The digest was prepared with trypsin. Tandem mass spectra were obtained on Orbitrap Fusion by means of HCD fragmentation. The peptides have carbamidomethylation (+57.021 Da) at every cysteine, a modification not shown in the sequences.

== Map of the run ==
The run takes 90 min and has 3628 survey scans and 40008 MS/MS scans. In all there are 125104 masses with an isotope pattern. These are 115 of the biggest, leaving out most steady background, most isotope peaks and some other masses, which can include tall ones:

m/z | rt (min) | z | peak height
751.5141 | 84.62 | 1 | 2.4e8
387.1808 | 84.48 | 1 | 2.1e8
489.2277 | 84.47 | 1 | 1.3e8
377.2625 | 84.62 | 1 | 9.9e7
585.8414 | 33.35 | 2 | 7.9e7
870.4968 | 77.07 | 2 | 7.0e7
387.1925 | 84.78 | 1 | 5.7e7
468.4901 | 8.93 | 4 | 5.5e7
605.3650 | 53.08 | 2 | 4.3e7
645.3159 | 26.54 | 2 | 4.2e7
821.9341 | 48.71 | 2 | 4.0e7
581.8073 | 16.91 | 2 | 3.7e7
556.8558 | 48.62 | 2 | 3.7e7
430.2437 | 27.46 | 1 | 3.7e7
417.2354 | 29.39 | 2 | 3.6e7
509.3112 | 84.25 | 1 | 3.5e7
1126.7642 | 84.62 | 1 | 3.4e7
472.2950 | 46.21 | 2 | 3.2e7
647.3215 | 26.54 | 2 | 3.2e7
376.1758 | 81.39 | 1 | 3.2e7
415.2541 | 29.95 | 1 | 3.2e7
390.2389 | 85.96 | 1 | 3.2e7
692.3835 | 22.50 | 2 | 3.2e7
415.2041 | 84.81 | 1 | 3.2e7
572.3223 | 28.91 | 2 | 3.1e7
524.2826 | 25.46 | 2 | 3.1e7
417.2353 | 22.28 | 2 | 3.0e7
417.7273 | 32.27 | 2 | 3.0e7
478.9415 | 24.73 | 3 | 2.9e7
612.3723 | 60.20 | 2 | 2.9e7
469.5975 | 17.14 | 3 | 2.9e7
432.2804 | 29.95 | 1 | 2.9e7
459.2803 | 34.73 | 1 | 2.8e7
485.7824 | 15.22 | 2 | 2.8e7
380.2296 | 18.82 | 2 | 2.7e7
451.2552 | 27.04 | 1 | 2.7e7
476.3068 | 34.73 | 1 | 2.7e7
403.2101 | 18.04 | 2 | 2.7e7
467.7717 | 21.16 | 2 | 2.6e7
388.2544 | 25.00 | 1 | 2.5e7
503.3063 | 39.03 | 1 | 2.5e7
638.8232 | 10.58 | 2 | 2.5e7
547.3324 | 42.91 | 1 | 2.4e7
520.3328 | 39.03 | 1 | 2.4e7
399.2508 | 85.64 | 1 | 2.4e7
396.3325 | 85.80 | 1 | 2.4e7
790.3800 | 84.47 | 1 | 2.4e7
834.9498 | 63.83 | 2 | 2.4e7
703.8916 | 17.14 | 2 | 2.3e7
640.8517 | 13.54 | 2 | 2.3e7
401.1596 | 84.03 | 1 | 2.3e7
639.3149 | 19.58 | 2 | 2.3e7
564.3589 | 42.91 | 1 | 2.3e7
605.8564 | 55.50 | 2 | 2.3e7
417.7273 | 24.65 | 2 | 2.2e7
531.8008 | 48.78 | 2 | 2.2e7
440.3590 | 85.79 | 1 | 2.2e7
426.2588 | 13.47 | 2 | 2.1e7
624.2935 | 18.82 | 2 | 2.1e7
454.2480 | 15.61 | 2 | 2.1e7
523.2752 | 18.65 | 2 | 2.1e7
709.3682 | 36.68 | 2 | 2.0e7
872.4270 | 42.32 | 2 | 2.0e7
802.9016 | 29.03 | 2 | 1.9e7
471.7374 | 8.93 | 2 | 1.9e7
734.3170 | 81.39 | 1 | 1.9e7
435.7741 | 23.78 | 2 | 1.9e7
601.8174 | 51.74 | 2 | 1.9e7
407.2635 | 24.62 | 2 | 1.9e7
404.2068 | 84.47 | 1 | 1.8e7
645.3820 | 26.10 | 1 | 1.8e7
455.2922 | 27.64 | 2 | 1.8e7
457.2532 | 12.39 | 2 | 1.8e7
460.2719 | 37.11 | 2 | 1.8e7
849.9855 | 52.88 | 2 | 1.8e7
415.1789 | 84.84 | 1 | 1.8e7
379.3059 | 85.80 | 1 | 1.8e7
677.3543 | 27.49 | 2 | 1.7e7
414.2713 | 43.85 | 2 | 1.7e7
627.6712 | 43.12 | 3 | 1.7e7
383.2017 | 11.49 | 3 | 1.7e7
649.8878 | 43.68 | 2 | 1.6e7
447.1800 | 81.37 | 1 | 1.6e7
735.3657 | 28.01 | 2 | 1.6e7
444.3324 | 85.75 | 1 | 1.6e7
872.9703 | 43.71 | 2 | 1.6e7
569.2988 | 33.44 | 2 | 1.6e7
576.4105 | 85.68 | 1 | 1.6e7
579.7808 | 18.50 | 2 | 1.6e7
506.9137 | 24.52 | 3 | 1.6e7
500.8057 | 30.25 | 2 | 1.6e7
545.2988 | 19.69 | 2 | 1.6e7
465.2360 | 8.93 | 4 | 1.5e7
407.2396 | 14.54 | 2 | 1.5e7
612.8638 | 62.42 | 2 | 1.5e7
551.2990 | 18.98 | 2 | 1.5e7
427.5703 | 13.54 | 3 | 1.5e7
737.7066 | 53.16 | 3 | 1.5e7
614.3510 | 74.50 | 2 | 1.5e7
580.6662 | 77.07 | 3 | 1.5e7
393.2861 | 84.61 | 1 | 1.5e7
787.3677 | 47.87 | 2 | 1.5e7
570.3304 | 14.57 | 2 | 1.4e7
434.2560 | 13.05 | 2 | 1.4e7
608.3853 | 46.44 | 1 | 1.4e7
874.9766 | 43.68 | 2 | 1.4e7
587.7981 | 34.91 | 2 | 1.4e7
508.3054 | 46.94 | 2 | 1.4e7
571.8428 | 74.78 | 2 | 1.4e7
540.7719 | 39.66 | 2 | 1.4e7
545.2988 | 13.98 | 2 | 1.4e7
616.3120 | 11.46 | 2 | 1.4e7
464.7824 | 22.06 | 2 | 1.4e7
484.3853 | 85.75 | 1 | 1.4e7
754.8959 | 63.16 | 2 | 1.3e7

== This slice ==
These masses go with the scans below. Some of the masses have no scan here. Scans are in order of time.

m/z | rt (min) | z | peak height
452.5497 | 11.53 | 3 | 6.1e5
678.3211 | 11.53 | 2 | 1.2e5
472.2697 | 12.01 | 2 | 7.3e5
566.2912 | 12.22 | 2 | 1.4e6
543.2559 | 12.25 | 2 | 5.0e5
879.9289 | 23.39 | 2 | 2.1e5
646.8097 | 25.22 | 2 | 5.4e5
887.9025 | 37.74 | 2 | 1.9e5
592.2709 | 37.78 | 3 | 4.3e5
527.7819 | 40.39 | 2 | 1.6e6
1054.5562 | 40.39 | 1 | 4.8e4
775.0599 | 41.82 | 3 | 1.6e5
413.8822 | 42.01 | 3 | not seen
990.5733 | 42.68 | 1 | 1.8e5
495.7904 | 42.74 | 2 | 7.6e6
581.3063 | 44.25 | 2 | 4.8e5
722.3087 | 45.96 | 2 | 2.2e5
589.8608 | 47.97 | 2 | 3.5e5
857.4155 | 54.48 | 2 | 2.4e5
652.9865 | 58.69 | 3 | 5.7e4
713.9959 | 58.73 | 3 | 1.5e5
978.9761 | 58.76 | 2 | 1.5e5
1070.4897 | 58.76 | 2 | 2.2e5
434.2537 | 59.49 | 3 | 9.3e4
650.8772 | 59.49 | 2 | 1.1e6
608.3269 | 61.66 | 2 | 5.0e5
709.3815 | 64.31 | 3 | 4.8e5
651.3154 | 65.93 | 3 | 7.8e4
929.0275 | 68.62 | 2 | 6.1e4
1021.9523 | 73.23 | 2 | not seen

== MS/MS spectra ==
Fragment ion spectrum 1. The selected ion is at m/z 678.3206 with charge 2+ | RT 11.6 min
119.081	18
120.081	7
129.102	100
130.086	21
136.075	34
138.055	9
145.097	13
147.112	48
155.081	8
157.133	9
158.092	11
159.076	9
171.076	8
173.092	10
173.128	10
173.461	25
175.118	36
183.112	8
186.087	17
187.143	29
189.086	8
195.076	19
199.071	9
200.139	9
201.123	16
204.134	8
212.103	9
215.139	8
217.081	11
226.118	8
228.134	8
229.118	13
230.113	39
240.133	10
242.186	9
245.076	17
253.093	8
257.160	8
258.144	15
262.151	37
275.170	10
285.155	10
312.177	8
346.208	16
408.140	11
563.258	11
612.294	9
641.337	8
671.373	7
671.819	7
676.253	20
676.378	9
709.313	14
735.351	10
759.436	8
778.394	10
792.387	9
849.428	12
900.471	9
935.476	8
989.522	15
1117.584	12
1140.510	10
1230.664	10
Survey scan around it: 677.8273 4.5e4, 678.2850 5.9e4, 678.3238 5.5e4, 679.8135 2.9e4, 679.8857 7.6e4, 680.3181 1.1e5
Assignment: DEYVAHVTEHR, near certain
Explained peaks: immonium Y 136.08 | y1-NH3 158.09 | y1 175.12 | a2 217.08 | b2 245.08 | y2 312.18 | b3 408.14 | y10-NH3^2 612.29 | y5 641.34 | y6 778.39 | y7 849.43

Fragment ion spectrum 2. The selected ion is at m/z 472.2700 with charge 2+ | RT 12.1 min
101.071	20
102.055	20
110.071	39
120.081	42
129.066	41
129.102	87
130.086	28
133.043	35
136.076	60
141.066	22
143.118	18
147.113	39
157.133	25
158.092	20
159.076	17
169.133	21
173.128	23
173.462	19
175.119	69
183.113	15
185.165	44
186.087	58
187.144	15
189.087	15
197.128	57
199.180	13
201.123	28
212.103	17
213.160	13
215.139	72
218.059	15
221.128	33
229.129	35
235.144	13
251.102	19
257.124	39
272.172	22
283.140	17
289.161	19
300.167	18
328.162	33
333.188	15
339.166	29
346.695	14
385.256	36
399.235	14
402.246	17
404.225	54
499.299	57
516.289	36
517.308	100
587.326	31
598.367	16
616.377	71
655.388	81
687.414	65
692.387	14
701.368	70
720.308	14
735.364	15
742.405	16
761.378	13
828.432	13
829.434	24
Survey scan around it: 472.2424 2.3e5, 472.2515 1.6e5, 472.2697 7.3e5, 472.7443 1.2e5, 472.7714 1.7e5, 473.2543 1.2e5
Assignment: AGGAAVIATGR, near certain
Explained peaks: a2 101.07 | b2 129.07 | a3 158.09 | y1 175.12 | b3 186.09 | a4 229.13 | b4 257.12 | a5 300.17 | b5 328.16 | y3 333.19 | y9-H2O^2 399.24 | y4 404.23 | y5-H2O 499.30 | y5 517.31 | y6-H2O 598.37 | y6 616.38 | y7 687.41

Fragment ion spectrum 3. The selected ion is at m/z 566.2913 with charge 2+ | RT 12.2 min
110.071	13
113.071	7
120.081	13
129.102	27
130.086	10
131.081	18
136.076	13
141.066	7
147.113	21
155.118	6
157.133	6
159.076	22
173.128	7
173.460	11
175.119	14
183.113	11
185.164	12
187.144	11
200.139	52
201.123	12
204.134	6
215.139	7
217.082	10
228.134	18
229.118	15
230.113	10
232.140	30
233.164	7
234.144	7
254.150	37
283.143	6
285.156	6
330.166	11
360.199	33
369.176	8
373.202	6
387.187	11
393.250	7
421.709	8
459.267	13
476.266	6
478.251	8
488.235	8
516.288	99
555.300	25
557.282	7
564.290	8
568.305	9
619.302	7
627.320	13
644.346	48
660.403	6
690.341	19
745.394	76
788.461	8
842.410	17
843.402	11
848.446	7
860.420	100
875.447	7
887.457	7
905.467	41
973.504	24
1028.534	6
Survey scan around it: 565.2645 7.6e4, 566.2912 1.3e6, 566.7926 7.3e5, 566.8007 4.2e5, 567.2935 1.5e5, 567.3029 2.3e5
Assignment: GTLDTQGVNAR, near certain
Explained peaks: a2 131.08 | b2-H2O 141.07 | b2 159.08 | y1 175.12 | int TL-CO 187.14 | int LD-CO 201.12 | int TL 215.14 | int DT 217.08 | int LD 229.12 | int TQ 230.11 | b3-H2O 254.15 | int QGV 285.16 | int TLD 330.17 | y3 360.20 | b4-H2O 369.18 | y7^2 373.20 | b4 387.19 | y8-H2O^2 421.71 | y4 459.27 | y9-H2O^2 478.25 | b5 488.24 | y5 516.29 | prec-H2O^2 557.28 | y6-NH3 627.32 | y6 644.35 | y7 745.39 | y8-H2O 842.41 | y8-NH3 843.40 | y8 860.42 | y9 973.50

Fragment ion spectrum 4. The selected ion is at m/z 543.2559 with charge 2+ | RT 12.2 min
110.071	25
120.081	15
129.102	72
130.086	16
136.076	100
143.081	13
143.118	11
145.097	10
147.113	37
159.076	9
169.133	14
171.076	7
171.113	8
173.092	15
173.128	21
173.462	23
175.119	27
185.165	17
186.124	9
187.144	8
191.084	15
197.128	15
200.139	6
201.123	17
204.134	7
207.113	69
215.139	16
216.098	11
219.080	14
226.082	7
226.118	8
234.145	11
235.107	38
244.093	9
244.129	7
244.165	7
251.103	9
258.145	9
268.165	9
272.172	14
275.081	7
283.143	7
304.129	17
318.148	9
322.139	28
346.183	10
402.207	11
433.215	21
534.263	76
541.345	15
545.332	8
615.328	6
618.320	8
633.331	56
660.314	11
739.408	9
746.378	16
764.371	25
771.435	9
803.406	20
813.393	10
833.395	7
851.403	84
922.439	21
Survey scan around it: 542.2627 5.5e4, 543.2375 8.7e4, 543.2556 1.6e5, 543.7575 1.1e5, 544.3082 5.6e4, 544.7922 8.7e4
Assignment: YASMVTSGNR, near certain
Explained peaks: immonium Y 136.08 | int AS 159.08 | int VT-CO 173.13 | y1 175.12 | int SM-CO 191.08 | int VT 201.12 | a2 207.11 | int SM 219.08 | b2 235.11 | b3-H2O 304.13 | int SMV 318.15 | b3 322.14 | y3 346.18 | y4 433.22 | y5 534.26 | y6 633.33 | y7 764.37 | y8-H2O 833.40 | y8 851.40 | y9 922.44

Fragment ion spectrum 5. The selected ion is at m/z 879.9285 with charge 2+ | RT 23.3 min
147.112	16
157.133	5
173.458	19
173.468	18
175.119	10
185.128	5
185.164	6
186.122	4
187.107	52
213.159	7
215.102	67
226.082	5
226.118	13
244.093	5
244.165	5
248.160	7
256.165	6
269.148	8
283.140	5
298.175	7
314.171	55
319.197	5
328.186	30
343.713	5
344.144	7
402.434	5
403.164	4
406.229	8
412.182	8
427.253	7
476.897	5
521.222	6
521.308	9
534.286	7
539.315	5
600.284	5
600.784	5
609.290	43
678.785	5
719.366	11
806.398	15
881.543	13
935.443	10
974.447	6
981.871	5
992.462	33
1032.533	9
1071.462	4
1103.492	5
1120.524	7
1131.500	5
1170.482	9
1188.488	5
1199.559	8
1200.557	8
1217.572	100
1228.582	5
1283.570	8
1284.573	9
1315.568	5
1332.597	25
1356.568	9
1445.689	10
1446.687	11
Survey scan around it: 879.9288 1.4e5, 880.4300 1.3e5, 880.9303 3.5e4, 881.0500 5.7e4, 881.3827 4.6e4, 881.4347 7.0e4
Assignment: DVVLDPQGESGQQSATK, near certain
Explained peaks: y1 147.11 | int VL-CO 185.16 | a2 187.11 | int VL 213.16 | b2 215.10 | int PQ 226.12 | y2 248.16 | int PQG 283.14 | b3 314.17 | y3 319.20 | int VLD 328.19 | y4 406.23 | int PQGE 412.18 | b4 427.25 | y5 534.29 | y12-H2O^2 600.28 | y12-H2O^2 isotope 600.78 | y12^2 609.29 | y7 719.37 | y8 806.40 | y9 935.44 | y10-H2O 974.45 | y10 992.46 | y11-NH3 1103.49 | y11 1120.52 | y12-H2O 1199.56 | y12-NH3 1200.56 | y12 1217.57 | y13-NH3 1315.57 | y13 1332.60 | y14 1445.69 | y14 isotope 1446.69

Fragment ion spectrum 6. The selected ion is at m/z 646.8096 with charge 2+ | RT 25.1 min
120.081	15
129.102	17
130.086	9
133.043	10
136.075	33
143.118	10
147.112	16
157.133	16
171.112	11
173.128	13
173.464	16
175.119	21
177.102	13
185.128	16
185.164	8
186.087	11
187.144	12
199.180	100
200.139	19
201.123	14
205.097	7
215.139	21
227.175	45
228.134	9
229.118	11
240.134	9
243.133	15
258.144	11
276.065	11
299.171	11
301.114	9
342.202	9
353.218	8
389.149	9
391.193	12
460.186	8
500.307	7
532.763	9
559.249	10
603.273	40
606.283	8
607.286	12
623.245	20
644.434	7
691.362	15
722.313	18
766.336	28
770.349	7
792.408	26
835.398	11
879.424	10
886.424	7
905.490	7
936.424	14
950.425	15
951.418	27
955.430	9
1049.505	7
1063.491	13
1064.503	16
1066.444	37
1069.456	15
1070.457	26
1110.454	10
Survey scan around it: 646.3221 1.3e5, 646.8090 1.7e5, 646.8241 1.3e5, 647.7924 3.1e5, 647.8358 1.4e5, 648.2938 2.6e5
Assignment: LLDGQYPDTDR, near certain
Explained peaks: immonium Y 136.08 | y1 175.12 | a2 199.18 | b2 227.18 | int DGQ 301.11 | b3 342.20 | y3 391.19 | y5 603.27 | y6 766.34 | y8 951.42 | y9 1066.44
Likely also present: IACDLVDEGM(+15.99)R [z=2] - b2 185.13 | b4 460.19 | y5 623.25 | y6 722.31 | y7 835.40 | y8 950.43 | y9 1110.45

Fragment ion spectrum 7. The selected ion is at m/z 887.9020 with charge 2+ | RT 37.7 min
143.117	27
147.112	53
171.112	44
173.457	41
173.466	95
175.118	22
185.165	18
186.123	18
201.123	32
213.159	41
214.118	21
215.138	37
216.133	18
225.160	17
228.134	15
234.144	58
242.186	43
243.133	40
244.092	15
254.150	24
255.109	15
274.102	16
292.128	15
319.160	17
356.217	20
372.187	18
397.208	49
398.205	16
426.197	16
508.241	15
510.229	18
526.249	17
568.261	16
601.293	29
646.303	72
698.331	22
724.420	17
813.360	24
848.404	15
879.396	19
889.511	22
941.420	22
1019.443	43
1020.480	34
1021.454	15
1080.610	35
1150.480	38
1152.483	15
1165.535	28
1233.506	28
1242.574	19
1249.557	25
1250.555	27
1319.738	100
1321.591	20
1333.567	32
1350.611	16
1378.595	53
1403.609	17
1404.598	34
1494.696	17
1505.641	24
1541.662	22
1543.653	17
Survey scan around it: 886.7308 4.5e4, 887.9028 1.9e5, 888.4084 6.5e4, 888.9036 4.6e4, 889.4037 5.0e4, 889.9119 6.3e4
Assignment: IRDTDMASEMVEYSK, near certain
Explained peaks: y1 147.11 | y2-H2O 216.13 | y2 234.14 | y3 397.21 | y4-H2O 508.24 | b9^2 510.23 | y4 526.25 | b5 601.29 | prec-NH3^2 879.40 | b9 1019.44 | b10 1150.48 | b11 1249.56 | b11 isotope 1250.56 | b12 1378.60 | b13 1541.66

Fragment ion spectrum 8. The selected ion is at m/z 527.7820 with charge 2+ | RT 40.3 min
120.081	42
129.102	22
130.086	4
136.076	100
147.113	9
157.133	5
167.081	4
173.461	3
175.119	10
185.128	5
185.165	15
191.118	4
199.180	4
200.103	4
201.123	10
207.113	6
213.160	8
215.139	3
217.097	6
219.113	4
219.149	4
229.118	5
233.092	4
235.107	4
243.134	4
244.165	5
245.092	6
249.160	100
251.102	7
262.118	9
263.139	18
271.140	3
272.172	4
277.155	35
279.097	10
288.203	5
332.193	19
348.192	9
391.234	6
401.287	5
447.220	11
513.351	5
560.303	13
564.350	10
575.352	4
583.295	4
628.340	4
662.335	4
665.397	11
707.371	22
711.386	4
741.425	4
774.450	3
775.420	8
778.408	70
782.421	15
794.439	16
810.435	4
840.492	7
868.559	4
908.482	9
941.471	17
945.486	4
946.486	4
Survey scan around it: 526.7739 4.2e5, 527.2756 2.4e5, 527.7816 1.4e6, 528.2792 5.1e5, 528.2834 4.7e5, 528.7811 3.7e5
Assignment: LYAFLDGQK, near certain
Explained peaks: immonium F 120.08 | y1-H2O 129.10 | y1-NH3 130.09 | immonium Y 136.08 | y1 147.11 | int AF-CO 191.12 | int LD-CO 201.12 | int YA-CO 207.11 | int AF 219.11 | int LD 229.12 | int YA 235.11 | a2 249.16 | b2 277.16 | y3 332.19 | b3 348.19 | y4 447.22 | y5 560.30 | y6 707.37 | y7 778.41 | y8 941.47

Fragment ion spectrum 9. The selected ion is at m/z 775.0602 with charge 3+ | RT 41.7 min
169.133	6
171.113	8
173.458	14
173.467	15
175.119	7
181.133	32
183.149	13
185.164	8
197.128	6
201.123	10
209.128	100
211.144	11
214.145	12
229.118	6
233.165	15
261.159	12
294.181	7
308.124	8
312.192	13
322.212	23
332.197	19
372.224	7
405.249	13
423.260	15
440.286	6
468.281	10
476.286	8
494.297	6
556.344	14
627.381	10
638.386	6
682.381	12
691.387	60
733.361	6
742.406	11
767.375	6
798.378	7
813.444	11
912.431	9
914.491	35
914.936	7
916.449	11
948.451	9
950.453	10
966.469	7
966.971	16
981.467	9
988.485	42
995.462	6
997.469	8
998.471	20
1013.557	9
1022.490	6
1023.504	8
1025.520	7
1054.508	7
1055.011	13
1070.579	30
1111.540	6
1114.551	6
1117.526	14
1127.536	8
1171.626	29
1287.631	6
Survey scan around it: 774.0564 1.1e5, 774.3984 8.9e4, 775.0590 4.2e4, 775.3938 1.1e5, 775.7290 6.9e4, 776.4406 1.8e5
Assignment: VLQDQSENLLKM(+15.99)AGVSEEDAK at M+3, toss-up / AEDADSSSGPLASSSLLAKMRAR at M+3, long shot
The evidence is split between these peptides.
Explained peaks for the leading candidate: a2 185.16 | y2-NH3 201.12 | y18-H2O^2 981.47 | y19-CH4SO^2 1022.49 | y19^2 1054.51 | y19^2 isotope 1055.01

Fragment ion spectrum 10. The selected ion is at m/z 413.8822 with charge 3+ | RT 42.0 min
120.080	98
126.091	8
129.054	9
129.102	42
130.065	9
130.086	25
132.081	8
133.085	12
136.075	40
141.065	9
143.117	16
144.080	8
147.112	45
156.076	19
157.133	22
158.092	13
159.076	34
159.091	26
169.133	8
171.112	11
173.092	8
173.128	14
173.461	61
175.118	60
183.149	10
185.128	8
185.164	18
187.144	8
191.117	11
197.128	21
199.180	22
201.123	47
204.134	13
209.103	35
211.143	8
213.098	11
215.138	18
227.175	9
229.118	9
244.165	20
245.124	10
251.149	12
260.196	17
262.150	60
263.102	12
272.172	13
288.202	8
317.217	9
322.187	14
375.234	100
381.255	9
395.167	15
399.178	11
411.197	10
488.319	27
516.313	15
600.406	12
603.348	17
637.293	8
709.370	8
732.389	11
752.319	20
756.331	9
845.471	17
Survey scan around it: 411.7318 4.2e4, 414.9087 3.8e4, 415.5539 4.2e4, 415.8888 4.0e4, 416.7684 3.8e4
Assignment: DAAHLEDILSR, near certain
Explained peaks: y1-NH3 158.09 | a2 159.08 | y1 175.12 | y2-NH3 245.12 | y2 262.15 | int AHL 322.19 | y3 375.23 | b4 395.17 | y4 488.32 | y5 603.35 | b6 637.29 | y6 732.39 | b7 752.32 | y7 845.47

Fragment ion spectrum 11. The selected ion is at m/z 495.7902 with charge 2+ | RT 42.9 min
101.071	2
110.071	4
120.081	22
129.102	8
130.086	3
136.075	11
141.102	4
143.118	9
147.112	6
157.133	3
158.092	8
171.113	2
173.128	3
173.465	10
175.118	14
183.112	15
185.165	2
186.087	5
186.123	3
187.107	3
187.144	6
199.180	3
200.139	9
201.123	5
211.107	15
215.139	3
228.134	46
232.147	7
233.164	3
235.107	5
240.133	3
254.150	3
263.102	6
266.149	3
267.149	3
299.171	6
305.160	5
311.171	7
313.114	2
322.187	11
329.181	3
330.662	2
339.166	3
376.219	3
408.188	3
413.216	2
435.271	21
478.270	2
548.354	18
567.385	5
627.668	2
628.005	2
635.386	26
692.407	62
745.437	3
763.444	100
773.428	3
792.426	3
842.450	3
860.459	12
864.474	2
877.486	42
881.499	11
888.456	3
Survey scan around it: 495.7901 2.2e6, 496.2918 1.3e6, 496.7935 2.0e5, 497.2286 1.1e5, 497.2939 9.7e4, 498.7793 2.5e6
Assignment: INAGSIIFR, near certain
Explained peaks: immonium F 120.08 | y1-NH3 158.09 | int SI-CO 173.13 | y1 175.12 | int SI-H2O 183.11 | int NA 186.09 | a2 200.14 | int SI 201.12 | b2-NH3 211.11 | b2 228.13 | b3 299.17 | y2-NH3 305.16 | y2 322.19 | int AGSI 329.18 | b4-NH3 339.17 | y3 435.27 | y4 548.35 | y5 635.39 | y6 692.41 | y7-H2O 745.44 | y7 763.44 | y8-NH3 860.46 | y8 877.49

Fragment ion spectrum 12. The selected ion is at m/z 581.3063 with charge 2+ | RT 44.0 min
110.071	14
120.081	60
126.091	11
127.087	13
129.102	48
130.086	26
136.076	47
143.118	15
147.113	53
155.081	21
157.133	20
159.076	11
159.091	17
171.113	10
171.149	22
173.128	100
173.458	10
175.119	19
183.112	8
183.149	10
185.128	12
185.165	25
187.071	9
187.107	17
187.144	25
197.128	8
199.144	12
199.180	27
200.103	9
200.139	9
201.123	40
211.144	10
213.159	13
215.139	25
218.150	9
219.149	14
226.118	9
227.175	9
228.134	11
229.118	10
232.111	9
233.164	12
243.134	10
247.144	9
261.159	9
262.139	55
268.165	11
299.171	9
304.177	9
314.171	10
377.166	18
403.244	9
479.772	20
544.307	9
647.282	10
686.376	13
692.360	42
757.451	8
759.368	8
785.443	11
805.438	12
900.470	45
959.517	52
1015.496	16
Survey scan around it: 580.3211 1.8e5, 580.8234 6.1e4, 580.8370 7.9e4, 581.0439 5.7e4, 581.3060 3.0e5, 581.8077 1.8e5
Assignment: FRVPWVDDK, near certain
Explained peaks: immonium F 120.08 | y1-H2O 129.10 | y1-NH3 130.09 | y1 147.11 | immonium W 159.09 | y2 262.14 | b2 304.18 | y3 377.17 | b3 403.24 | b5 686.38 | a6 757.45 | y6 759.37 | b6 785.44 | b7 900.47 | b8 1015.50

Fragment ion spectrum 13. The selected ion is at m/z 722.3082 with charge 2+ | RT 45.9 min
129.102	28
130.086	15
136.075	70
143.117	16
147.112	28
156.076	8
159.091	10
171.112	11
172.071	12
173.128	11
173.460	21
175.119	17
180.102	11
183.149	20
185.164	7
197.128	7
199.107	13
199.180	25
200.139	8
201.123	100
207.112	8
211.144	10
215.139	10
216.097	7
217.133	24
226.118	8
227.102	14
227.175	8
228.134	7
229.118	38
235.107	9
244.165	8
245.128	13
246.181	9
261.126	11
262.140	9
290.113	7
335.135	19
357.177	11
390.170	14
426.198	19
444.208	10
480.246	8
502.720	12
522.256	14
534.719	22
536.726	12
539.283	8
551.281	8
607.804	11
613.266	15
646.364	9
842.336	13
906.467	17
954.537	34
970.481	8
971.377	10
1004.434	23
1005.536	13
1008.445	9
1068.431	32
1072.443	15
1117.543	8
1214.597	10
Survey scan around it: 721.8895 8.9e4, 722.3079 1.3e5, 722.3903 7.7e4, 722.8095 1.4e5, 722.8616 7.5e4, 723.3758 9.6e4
Assignment: DIFPENDGFM(+15.99)DK, near certain
Explained peaks: y1-H2O 129.10 | y1-NH3 130.09 | y1 147.11 | a2 201.12 | b2 229.12 | y2 262.14 | y9-CH4SO^2 502.72 | y9^2 534.72 | y5 613.27 | y7 842.34 | y8 971.38 | y9-CH4SO 1004.43 | y9 1068.43

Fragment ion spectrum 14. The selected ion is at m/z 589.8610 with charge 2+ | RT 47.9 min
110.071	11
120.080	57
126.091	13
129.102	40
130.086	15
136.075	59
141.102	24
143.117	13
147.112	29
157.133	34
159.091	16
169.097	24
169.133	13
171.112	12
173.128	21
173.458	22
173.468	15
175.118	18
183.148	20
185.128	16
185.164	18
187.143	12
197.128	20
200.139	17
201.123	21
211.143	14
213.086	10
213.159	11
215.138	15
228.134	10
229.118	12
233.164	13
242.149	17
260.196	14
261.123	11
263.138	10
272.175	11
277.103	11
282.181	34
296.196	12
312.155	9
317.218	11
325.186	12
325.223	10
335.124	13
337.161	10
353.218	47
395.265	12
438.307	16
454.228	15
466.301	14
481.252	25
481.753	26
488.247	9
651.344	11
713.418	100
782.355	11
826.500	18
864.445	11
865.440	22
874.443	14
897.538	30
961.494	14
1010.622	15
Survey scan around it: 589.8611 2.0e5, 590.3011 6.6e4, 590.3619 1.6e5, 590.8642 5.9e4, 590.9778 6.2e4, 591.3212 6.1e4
Assignment: LAPALRWVPR, very likely
Explained peaks: a2 157.13 | immonium W 159.09 | y1 175.12 | b2 185.13 | b3 282.18 | a4 325.22 | b4 353.22 | a5 438.31 | b5 466.30 | y5 713.42 | y6 826.50 | y7 897.54

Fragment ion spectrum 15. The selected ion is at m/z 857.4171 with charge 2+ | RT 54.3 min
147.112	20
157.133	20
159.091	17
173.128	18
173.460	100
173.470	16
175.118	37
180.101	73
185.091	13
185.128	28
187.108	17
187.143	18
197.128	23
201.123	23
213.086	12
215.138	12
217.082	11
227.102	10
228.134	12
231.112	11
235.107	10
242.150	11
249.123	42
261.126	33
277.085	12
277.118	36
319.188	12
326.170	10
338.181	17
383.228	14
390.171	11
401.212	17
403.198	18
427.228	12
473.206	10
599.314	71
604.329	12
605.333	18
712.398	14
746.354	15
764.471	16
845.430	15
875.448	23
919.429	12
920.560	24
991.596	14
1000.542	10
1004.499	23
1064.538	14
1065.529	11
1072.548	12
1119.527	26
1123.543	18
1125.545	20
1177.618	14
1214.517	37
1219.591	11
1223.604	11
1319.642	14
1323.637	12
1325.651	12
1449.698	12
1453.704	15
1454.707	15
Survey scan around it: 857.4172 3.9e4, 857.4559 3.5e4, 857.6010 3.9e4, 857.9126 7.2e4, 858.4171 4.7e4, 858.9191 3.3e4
Assignment: none found

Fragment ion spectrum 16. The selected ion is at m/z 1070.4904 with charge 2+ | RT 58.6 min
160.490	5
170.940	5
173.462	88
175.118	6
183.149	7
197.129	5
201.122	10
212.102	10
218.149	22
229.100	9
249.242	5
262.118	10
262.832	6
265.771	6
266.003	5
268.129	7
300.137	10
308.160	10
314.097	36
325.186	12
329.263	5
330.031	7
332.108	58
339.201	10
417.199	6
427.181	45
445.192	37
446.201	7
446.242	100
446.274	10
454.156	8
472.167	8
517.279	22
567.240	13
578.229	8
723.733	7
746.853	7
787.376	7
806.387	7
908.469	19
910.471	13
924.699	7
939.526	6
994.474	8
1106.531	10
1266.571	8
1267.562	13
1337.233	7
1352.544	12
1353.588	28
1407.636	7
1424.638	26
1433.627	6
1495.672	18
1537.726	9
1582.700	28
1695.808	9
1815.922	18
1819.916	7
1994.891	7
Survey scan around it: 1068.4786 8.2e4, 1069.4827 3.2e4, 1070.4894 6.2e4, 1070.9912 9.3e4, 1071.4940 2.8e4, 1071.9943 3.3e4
Assignment: EDTVISAASCTTNCLAPMAK, near certain
Explained peaks: y2-NH3 201.12 | y2 218.15 | int PM 229.10 | int APM 300.14 | a4 417.20 | b4-H2O 427.18 | b4 445.19 | y4 446.24 | y5 517.28 | b8 787.38 | y10 1106.53 | y11 1266.57 | y12 1353.59 | y13 1424.64 | y14 1495.67 | y15 1582.70

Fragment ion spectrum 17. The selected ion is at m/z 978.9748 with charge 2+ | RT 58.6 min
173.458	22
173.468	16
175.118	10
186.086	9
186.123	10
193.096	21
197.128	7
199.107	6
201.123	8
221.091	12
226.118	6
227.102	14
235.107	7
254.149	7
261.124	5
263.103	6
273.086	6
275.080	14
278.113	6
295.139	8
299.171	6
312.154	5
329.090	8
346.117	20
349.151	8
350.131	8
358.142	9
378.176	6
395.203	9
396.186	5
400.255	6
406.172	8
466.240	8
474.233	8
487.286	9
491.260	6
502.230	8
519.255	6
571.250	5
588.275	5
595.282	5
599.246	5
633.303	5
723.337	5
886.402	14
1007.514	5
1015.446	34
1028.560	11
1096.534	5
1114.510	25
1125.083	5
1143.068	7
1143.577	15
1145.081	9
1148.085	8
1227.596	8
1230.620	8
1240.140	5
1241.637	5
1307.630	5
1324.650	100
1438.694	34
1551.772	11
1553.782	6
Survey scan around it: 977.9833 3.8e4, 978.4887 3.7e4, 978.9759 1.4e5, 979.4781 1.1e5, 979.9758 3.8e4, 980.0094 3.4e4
Assignment: GYGQLNPLVEYQEAGYR, near certain
Explained peaks: y1 175.12 | int GQ 186.09 | a2 193.10 | b2 221.09 | b3 278.11 | int GQL 299.17 | int YGQ 349.15 | y3-NH3 378.18 | y3 395.20 | b4 406.17 | y4 466.24 | a5 491.26 | b5-NH3 502.23 | b5 519.26 | y5 595.28 | b6 633.30 | y6 723.34 | y7 886.40 | y8 1015.45 | y9 1114.51 | y10 1227.60 | y11-NH3 1307.63 | y11 1324.65 | y12 1438.69 | y13 1551.77

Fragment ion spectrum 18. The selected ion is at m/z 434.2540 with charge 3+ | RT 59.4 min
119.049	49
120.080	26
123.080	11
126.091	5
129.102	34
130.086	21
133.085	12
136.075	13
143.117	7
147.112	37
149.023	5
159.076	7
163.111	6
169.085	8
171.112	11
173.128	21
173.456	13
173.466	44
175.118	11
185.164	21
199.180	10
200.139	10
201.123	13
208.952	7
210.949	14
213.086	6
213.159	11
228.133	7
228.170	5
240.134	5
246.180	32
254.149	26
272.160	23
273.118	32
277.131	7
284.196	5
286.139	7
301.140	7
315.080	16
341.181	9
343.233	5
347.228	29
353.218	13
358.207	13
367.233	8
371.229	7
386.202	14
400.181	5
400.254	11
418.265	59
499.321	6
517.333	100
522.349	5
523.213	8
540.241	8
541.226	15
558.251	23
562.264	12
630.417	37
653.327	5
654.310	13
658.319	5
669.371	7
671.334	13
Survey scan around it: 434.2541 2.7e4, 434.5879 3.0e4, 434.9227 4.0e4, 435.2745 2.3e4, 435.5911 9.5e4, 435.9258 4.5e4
Assignment: TGNIGDIIVATVK, near certain
Explained peaks: y1-H2O 129.10 | y1-NH3 130.09 | int IG-CO 143.12 | y1 147.11 | b2 159.08 | int IG 171.11 | int IV-CO 185.16 | int NI-CO 200.14 | y4-NH3^2 201.12 | int IV 213.16 | int NI 228.13 | y2-H2O 228.17 | y2 246.18 | int VAT-H2O 254.15 | int VAT 272.16 | b3 273.12 | int IVA 284.20 | int IGD 286.14 | y3 347.23 | a4 358.21 | int VATV 371.23 | b4 386.20 | int NIGD 400.18 | y4-H2O 400.25 | y4 418.27 | y5-H2O 499.32 | y5 517.33 | b6-H2O 540.24 | b6-NH3 541.23 | b6 558.25 | y6 630.42 | b7-H2O 653.33 | b7-NH3 654.31 | b7 671.33

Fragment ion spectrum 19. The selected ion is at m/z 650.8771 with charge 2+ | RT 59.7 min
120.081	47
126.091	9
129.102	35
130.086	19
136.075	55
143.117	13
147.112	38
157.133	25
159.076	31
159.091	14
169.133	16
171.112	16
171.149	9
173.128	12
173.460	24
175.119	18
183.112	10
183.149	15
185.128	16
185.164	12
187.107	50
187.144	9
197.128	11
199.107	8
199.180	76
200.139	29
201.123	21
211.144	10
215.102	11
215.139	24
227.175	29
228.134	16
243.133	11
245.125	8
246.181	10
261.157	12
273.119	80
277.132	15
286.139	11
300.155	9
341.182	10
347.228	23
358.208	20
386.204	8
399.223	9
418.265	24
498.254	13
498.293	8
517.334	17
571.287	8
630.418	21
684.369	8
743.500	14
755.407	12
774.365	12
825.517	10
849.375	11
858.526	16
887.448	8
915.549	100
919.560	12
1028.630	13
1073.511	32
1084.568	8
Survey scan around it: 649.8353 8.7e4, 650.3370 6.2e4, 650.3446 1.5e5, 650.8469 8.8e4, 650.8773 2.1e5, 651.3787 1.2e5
The same neutral mass as scan 18, at another charge and at about the same time. The peaks in common include that scan's b3, b4, y1, y2, y3, y4, y5 and y6.
Assignment: TGNIGDIIVATVK, near certain
Explained peaks: y1-H2O 129.10 | y1-NH3 130.09 | y1 147.11 | b2 159.08 | a3 245.13 | y2 246.18 | b3 273.12 | int IGD 286.14 | y3 347.23 | a4 358.21 | b4 386.20 | int IGDI 399.22 | y4 418.27 | y5 517.33 | y6 630.42 | y7 743.50 | y8 858.53 | y9 915.55 | y10 1028.63

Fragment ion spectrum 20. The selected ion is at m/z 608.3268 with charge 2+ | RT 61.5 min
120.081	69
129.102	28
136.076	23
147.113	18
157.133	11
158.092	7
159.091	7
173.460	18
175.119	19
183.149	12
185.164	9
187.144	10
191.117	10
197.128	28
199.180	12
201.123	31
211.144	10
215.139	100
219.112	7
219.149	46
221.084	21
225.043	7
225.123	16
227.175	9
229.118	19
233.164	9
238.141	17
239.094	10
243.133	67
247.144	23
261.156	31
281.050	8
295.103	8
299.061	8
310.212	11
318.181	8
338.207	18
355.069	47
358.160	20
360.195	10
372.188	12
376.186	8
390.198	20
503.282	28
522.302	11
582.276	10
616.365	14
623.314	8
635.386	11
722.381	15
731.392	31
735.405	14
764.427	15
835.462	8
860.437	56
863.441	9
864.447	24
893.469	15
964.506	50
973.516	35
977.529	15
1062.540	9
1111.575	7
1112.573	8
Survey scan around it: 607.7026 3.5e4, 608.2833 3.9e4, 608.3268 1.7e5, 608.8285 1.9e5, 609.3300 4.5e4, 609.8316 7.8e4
Assignment: ELIEDILENK, near certain
Explained peaks: y1-H2O 129.10 | y1 147.11 | a2 215.14 | b2-H2O 225.12 | b2 243.13 | y2 261.16 | b3-H2O 338.21 | int IED 358.16 | y3-H2O 372.19 | y3 390.20 | y4 503.28 | b5-H2O 582.28 | y5 616.37 | y6 731.39 | y7 860.44 | y8 973.52

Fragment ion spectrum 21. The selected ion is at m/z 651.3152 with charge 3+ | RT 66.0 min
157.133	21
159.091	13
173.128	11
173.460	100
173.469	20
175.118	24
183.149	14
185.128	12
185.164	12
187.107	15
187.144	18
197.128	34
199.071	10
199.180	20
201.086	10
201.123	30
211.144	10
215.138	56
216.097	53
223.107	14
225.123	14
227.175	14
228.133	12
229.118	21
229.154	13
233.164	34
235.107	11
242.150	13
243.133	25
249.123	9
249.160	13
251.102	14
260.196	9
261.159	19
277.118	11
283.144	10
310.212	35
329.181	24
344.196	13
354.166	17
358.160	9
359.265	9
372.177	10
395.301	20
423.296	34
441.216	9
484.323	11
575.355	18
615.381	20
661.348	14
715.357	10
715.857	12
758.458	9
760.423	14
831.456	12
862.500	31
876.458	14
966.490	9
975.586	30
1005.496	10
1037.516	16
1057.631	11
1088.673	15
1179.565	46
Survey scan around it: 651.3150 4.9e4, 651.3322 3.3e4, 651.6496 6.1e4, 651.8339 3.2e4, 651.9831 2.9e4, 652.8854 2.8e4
Assignment: EIELEDAFENM(+15.99)GAQLVK, very likely
Explained peaks: a2 215.14 | b2-H2O 225.12 | y2-NH3 229.15 | b2 243.13 | b3-H2O 354.17 | y3 359.27 | b3 372.18 | y6 615.38 | y8 876.46 | y9 1005.50

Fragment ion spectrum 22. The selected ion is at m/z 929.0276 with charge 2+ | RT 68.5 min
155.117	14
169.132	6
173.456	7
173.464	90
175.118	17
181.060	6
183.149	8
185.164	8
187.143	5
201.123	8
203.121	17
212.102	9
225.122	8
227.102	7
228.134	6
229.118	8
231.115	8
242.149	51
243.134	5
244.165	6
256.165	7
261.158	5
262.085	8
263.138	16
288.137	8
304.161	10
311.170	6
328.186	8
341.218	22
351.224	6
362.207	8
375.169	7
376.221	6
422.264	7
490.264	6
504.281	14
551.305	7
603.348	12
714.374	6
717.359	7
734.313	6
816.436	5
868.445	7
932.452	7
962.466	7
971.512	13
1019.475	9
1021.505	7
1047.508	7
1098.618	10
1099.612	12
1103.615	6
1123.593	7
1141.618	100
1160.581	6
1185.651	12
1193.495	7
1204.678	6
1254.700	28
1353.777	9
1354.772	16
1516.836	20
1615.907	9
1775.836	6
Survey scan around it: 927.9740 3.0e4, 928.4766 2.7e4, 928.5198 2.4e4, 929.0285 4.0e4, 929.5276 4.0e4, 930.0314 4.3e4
Assignment: IQVYVIPTNEELVIAR, very likely
Explained peaks: y1 175.12 | b2-NH3 225.12 | b2 242.15 | b3 341.22 | int VYV 362.21 | int YVI 376.22 | int QVYV 490.26 | b4 504.28 | b5 603.35 | y10 1141.62 | y11 1254.70 | y12 1353.78 | y13 1516.84 | y14 1615.91

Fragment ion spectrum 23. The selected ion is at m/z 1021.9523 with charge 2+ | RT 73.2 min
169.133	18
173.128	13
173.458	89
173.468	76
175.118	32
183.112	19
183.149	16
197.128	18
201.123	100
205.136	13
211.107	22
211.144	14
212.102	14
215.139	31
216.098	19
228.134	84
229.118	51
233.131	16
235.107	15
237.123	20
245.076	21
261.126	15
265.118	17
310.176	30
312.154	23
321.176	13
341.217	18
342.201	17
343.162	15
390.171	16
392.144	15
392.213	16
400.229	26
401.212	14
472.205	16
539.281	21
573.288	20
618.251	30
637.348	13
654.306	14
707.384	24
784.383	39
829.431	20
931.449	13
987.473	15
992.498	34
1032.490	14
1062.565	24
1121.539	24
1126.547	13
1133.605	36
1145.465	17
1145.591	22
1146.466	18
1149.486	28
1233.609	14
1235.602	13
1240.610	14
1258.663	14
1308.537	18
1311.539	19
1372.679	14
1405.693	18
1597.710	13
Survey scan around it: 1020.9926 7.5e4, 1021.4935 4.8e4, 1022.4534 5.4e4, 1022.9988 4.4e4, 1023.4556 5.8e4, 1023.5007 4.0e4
Assignment: LNIDEFYFDNDDFASSK at M+3, very likely
Explained peaks: b2-NH3 211.11 | b2 228.13 | y3 321.18 | b3 341.22 | y4 392.21 | y5 539.28 | y6 654.31 | y10 1145.47 | y10 isotope 1146.47 | y11 1308.54

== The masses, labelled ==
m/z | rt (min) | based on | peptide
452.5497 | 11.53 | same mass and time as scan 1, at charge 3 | DEYVAHVTEHR
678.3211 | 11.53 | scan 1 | DEYVAHVTEHR
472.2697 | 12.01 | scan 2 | AGGAAVIATGR
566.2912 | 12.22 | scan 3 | GTLDTQGVNAR
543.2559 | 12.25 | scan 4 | YASMVTSGNR
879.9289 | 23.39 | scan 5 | DVVLDPQGESGQQSATK
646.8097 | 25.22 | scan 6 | LLDGQYPDTDR
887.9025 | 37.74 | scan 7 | IRDTDMASEMVEYSK
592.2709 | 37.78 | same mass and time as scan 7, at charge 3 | IRDTDMASEMVEYSK
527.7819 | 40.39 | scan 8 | LYAFLDGQK
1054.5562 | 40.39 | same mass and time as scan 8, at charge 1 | LYAFLDGQK
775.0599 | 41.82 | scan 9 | VLQDQSENLLKM(+15.99)AGVSEEDAK at M+3 (uncertain)
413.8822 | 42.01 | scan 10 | DAAHLEDILSR
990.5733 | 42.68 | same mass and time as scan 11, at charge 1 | INAGSIIFR
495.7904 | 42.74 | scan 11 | INAGSIIFR
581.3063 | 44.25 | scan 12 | FRVPWVDDK
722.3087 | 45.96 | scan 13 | DIFPENDGFM(+15.99)DK
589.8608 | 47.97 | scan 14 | LAPALRWVPR
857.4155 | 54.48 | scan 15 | unknown
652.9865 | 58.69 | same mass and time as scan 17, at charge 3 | GYGQLNPLVEYQEAGYR
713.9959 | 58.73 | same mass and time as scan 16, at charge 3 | EDTVISAASCTTNCLAPMAK
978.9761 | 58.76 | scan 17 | GYGQLNPLVEYQEAGYR
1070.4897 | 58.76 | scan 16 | EDTVISAASCTTNCLAPMAK
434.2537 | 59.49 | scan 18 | TGNIGDIIVATVK
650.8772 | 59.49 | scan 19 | TGNIGDIIVATVK
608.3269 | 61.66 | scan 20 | ELIEDILENK
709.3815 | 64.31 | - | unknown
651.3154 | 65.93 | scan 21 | EIELEDAFENM(+15.99)GAQLVK
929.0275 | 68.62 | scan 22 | IQVYVIPTNEELVIAR
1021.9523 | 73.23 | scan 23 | LNIDEFYFDNDDFASSK at M+3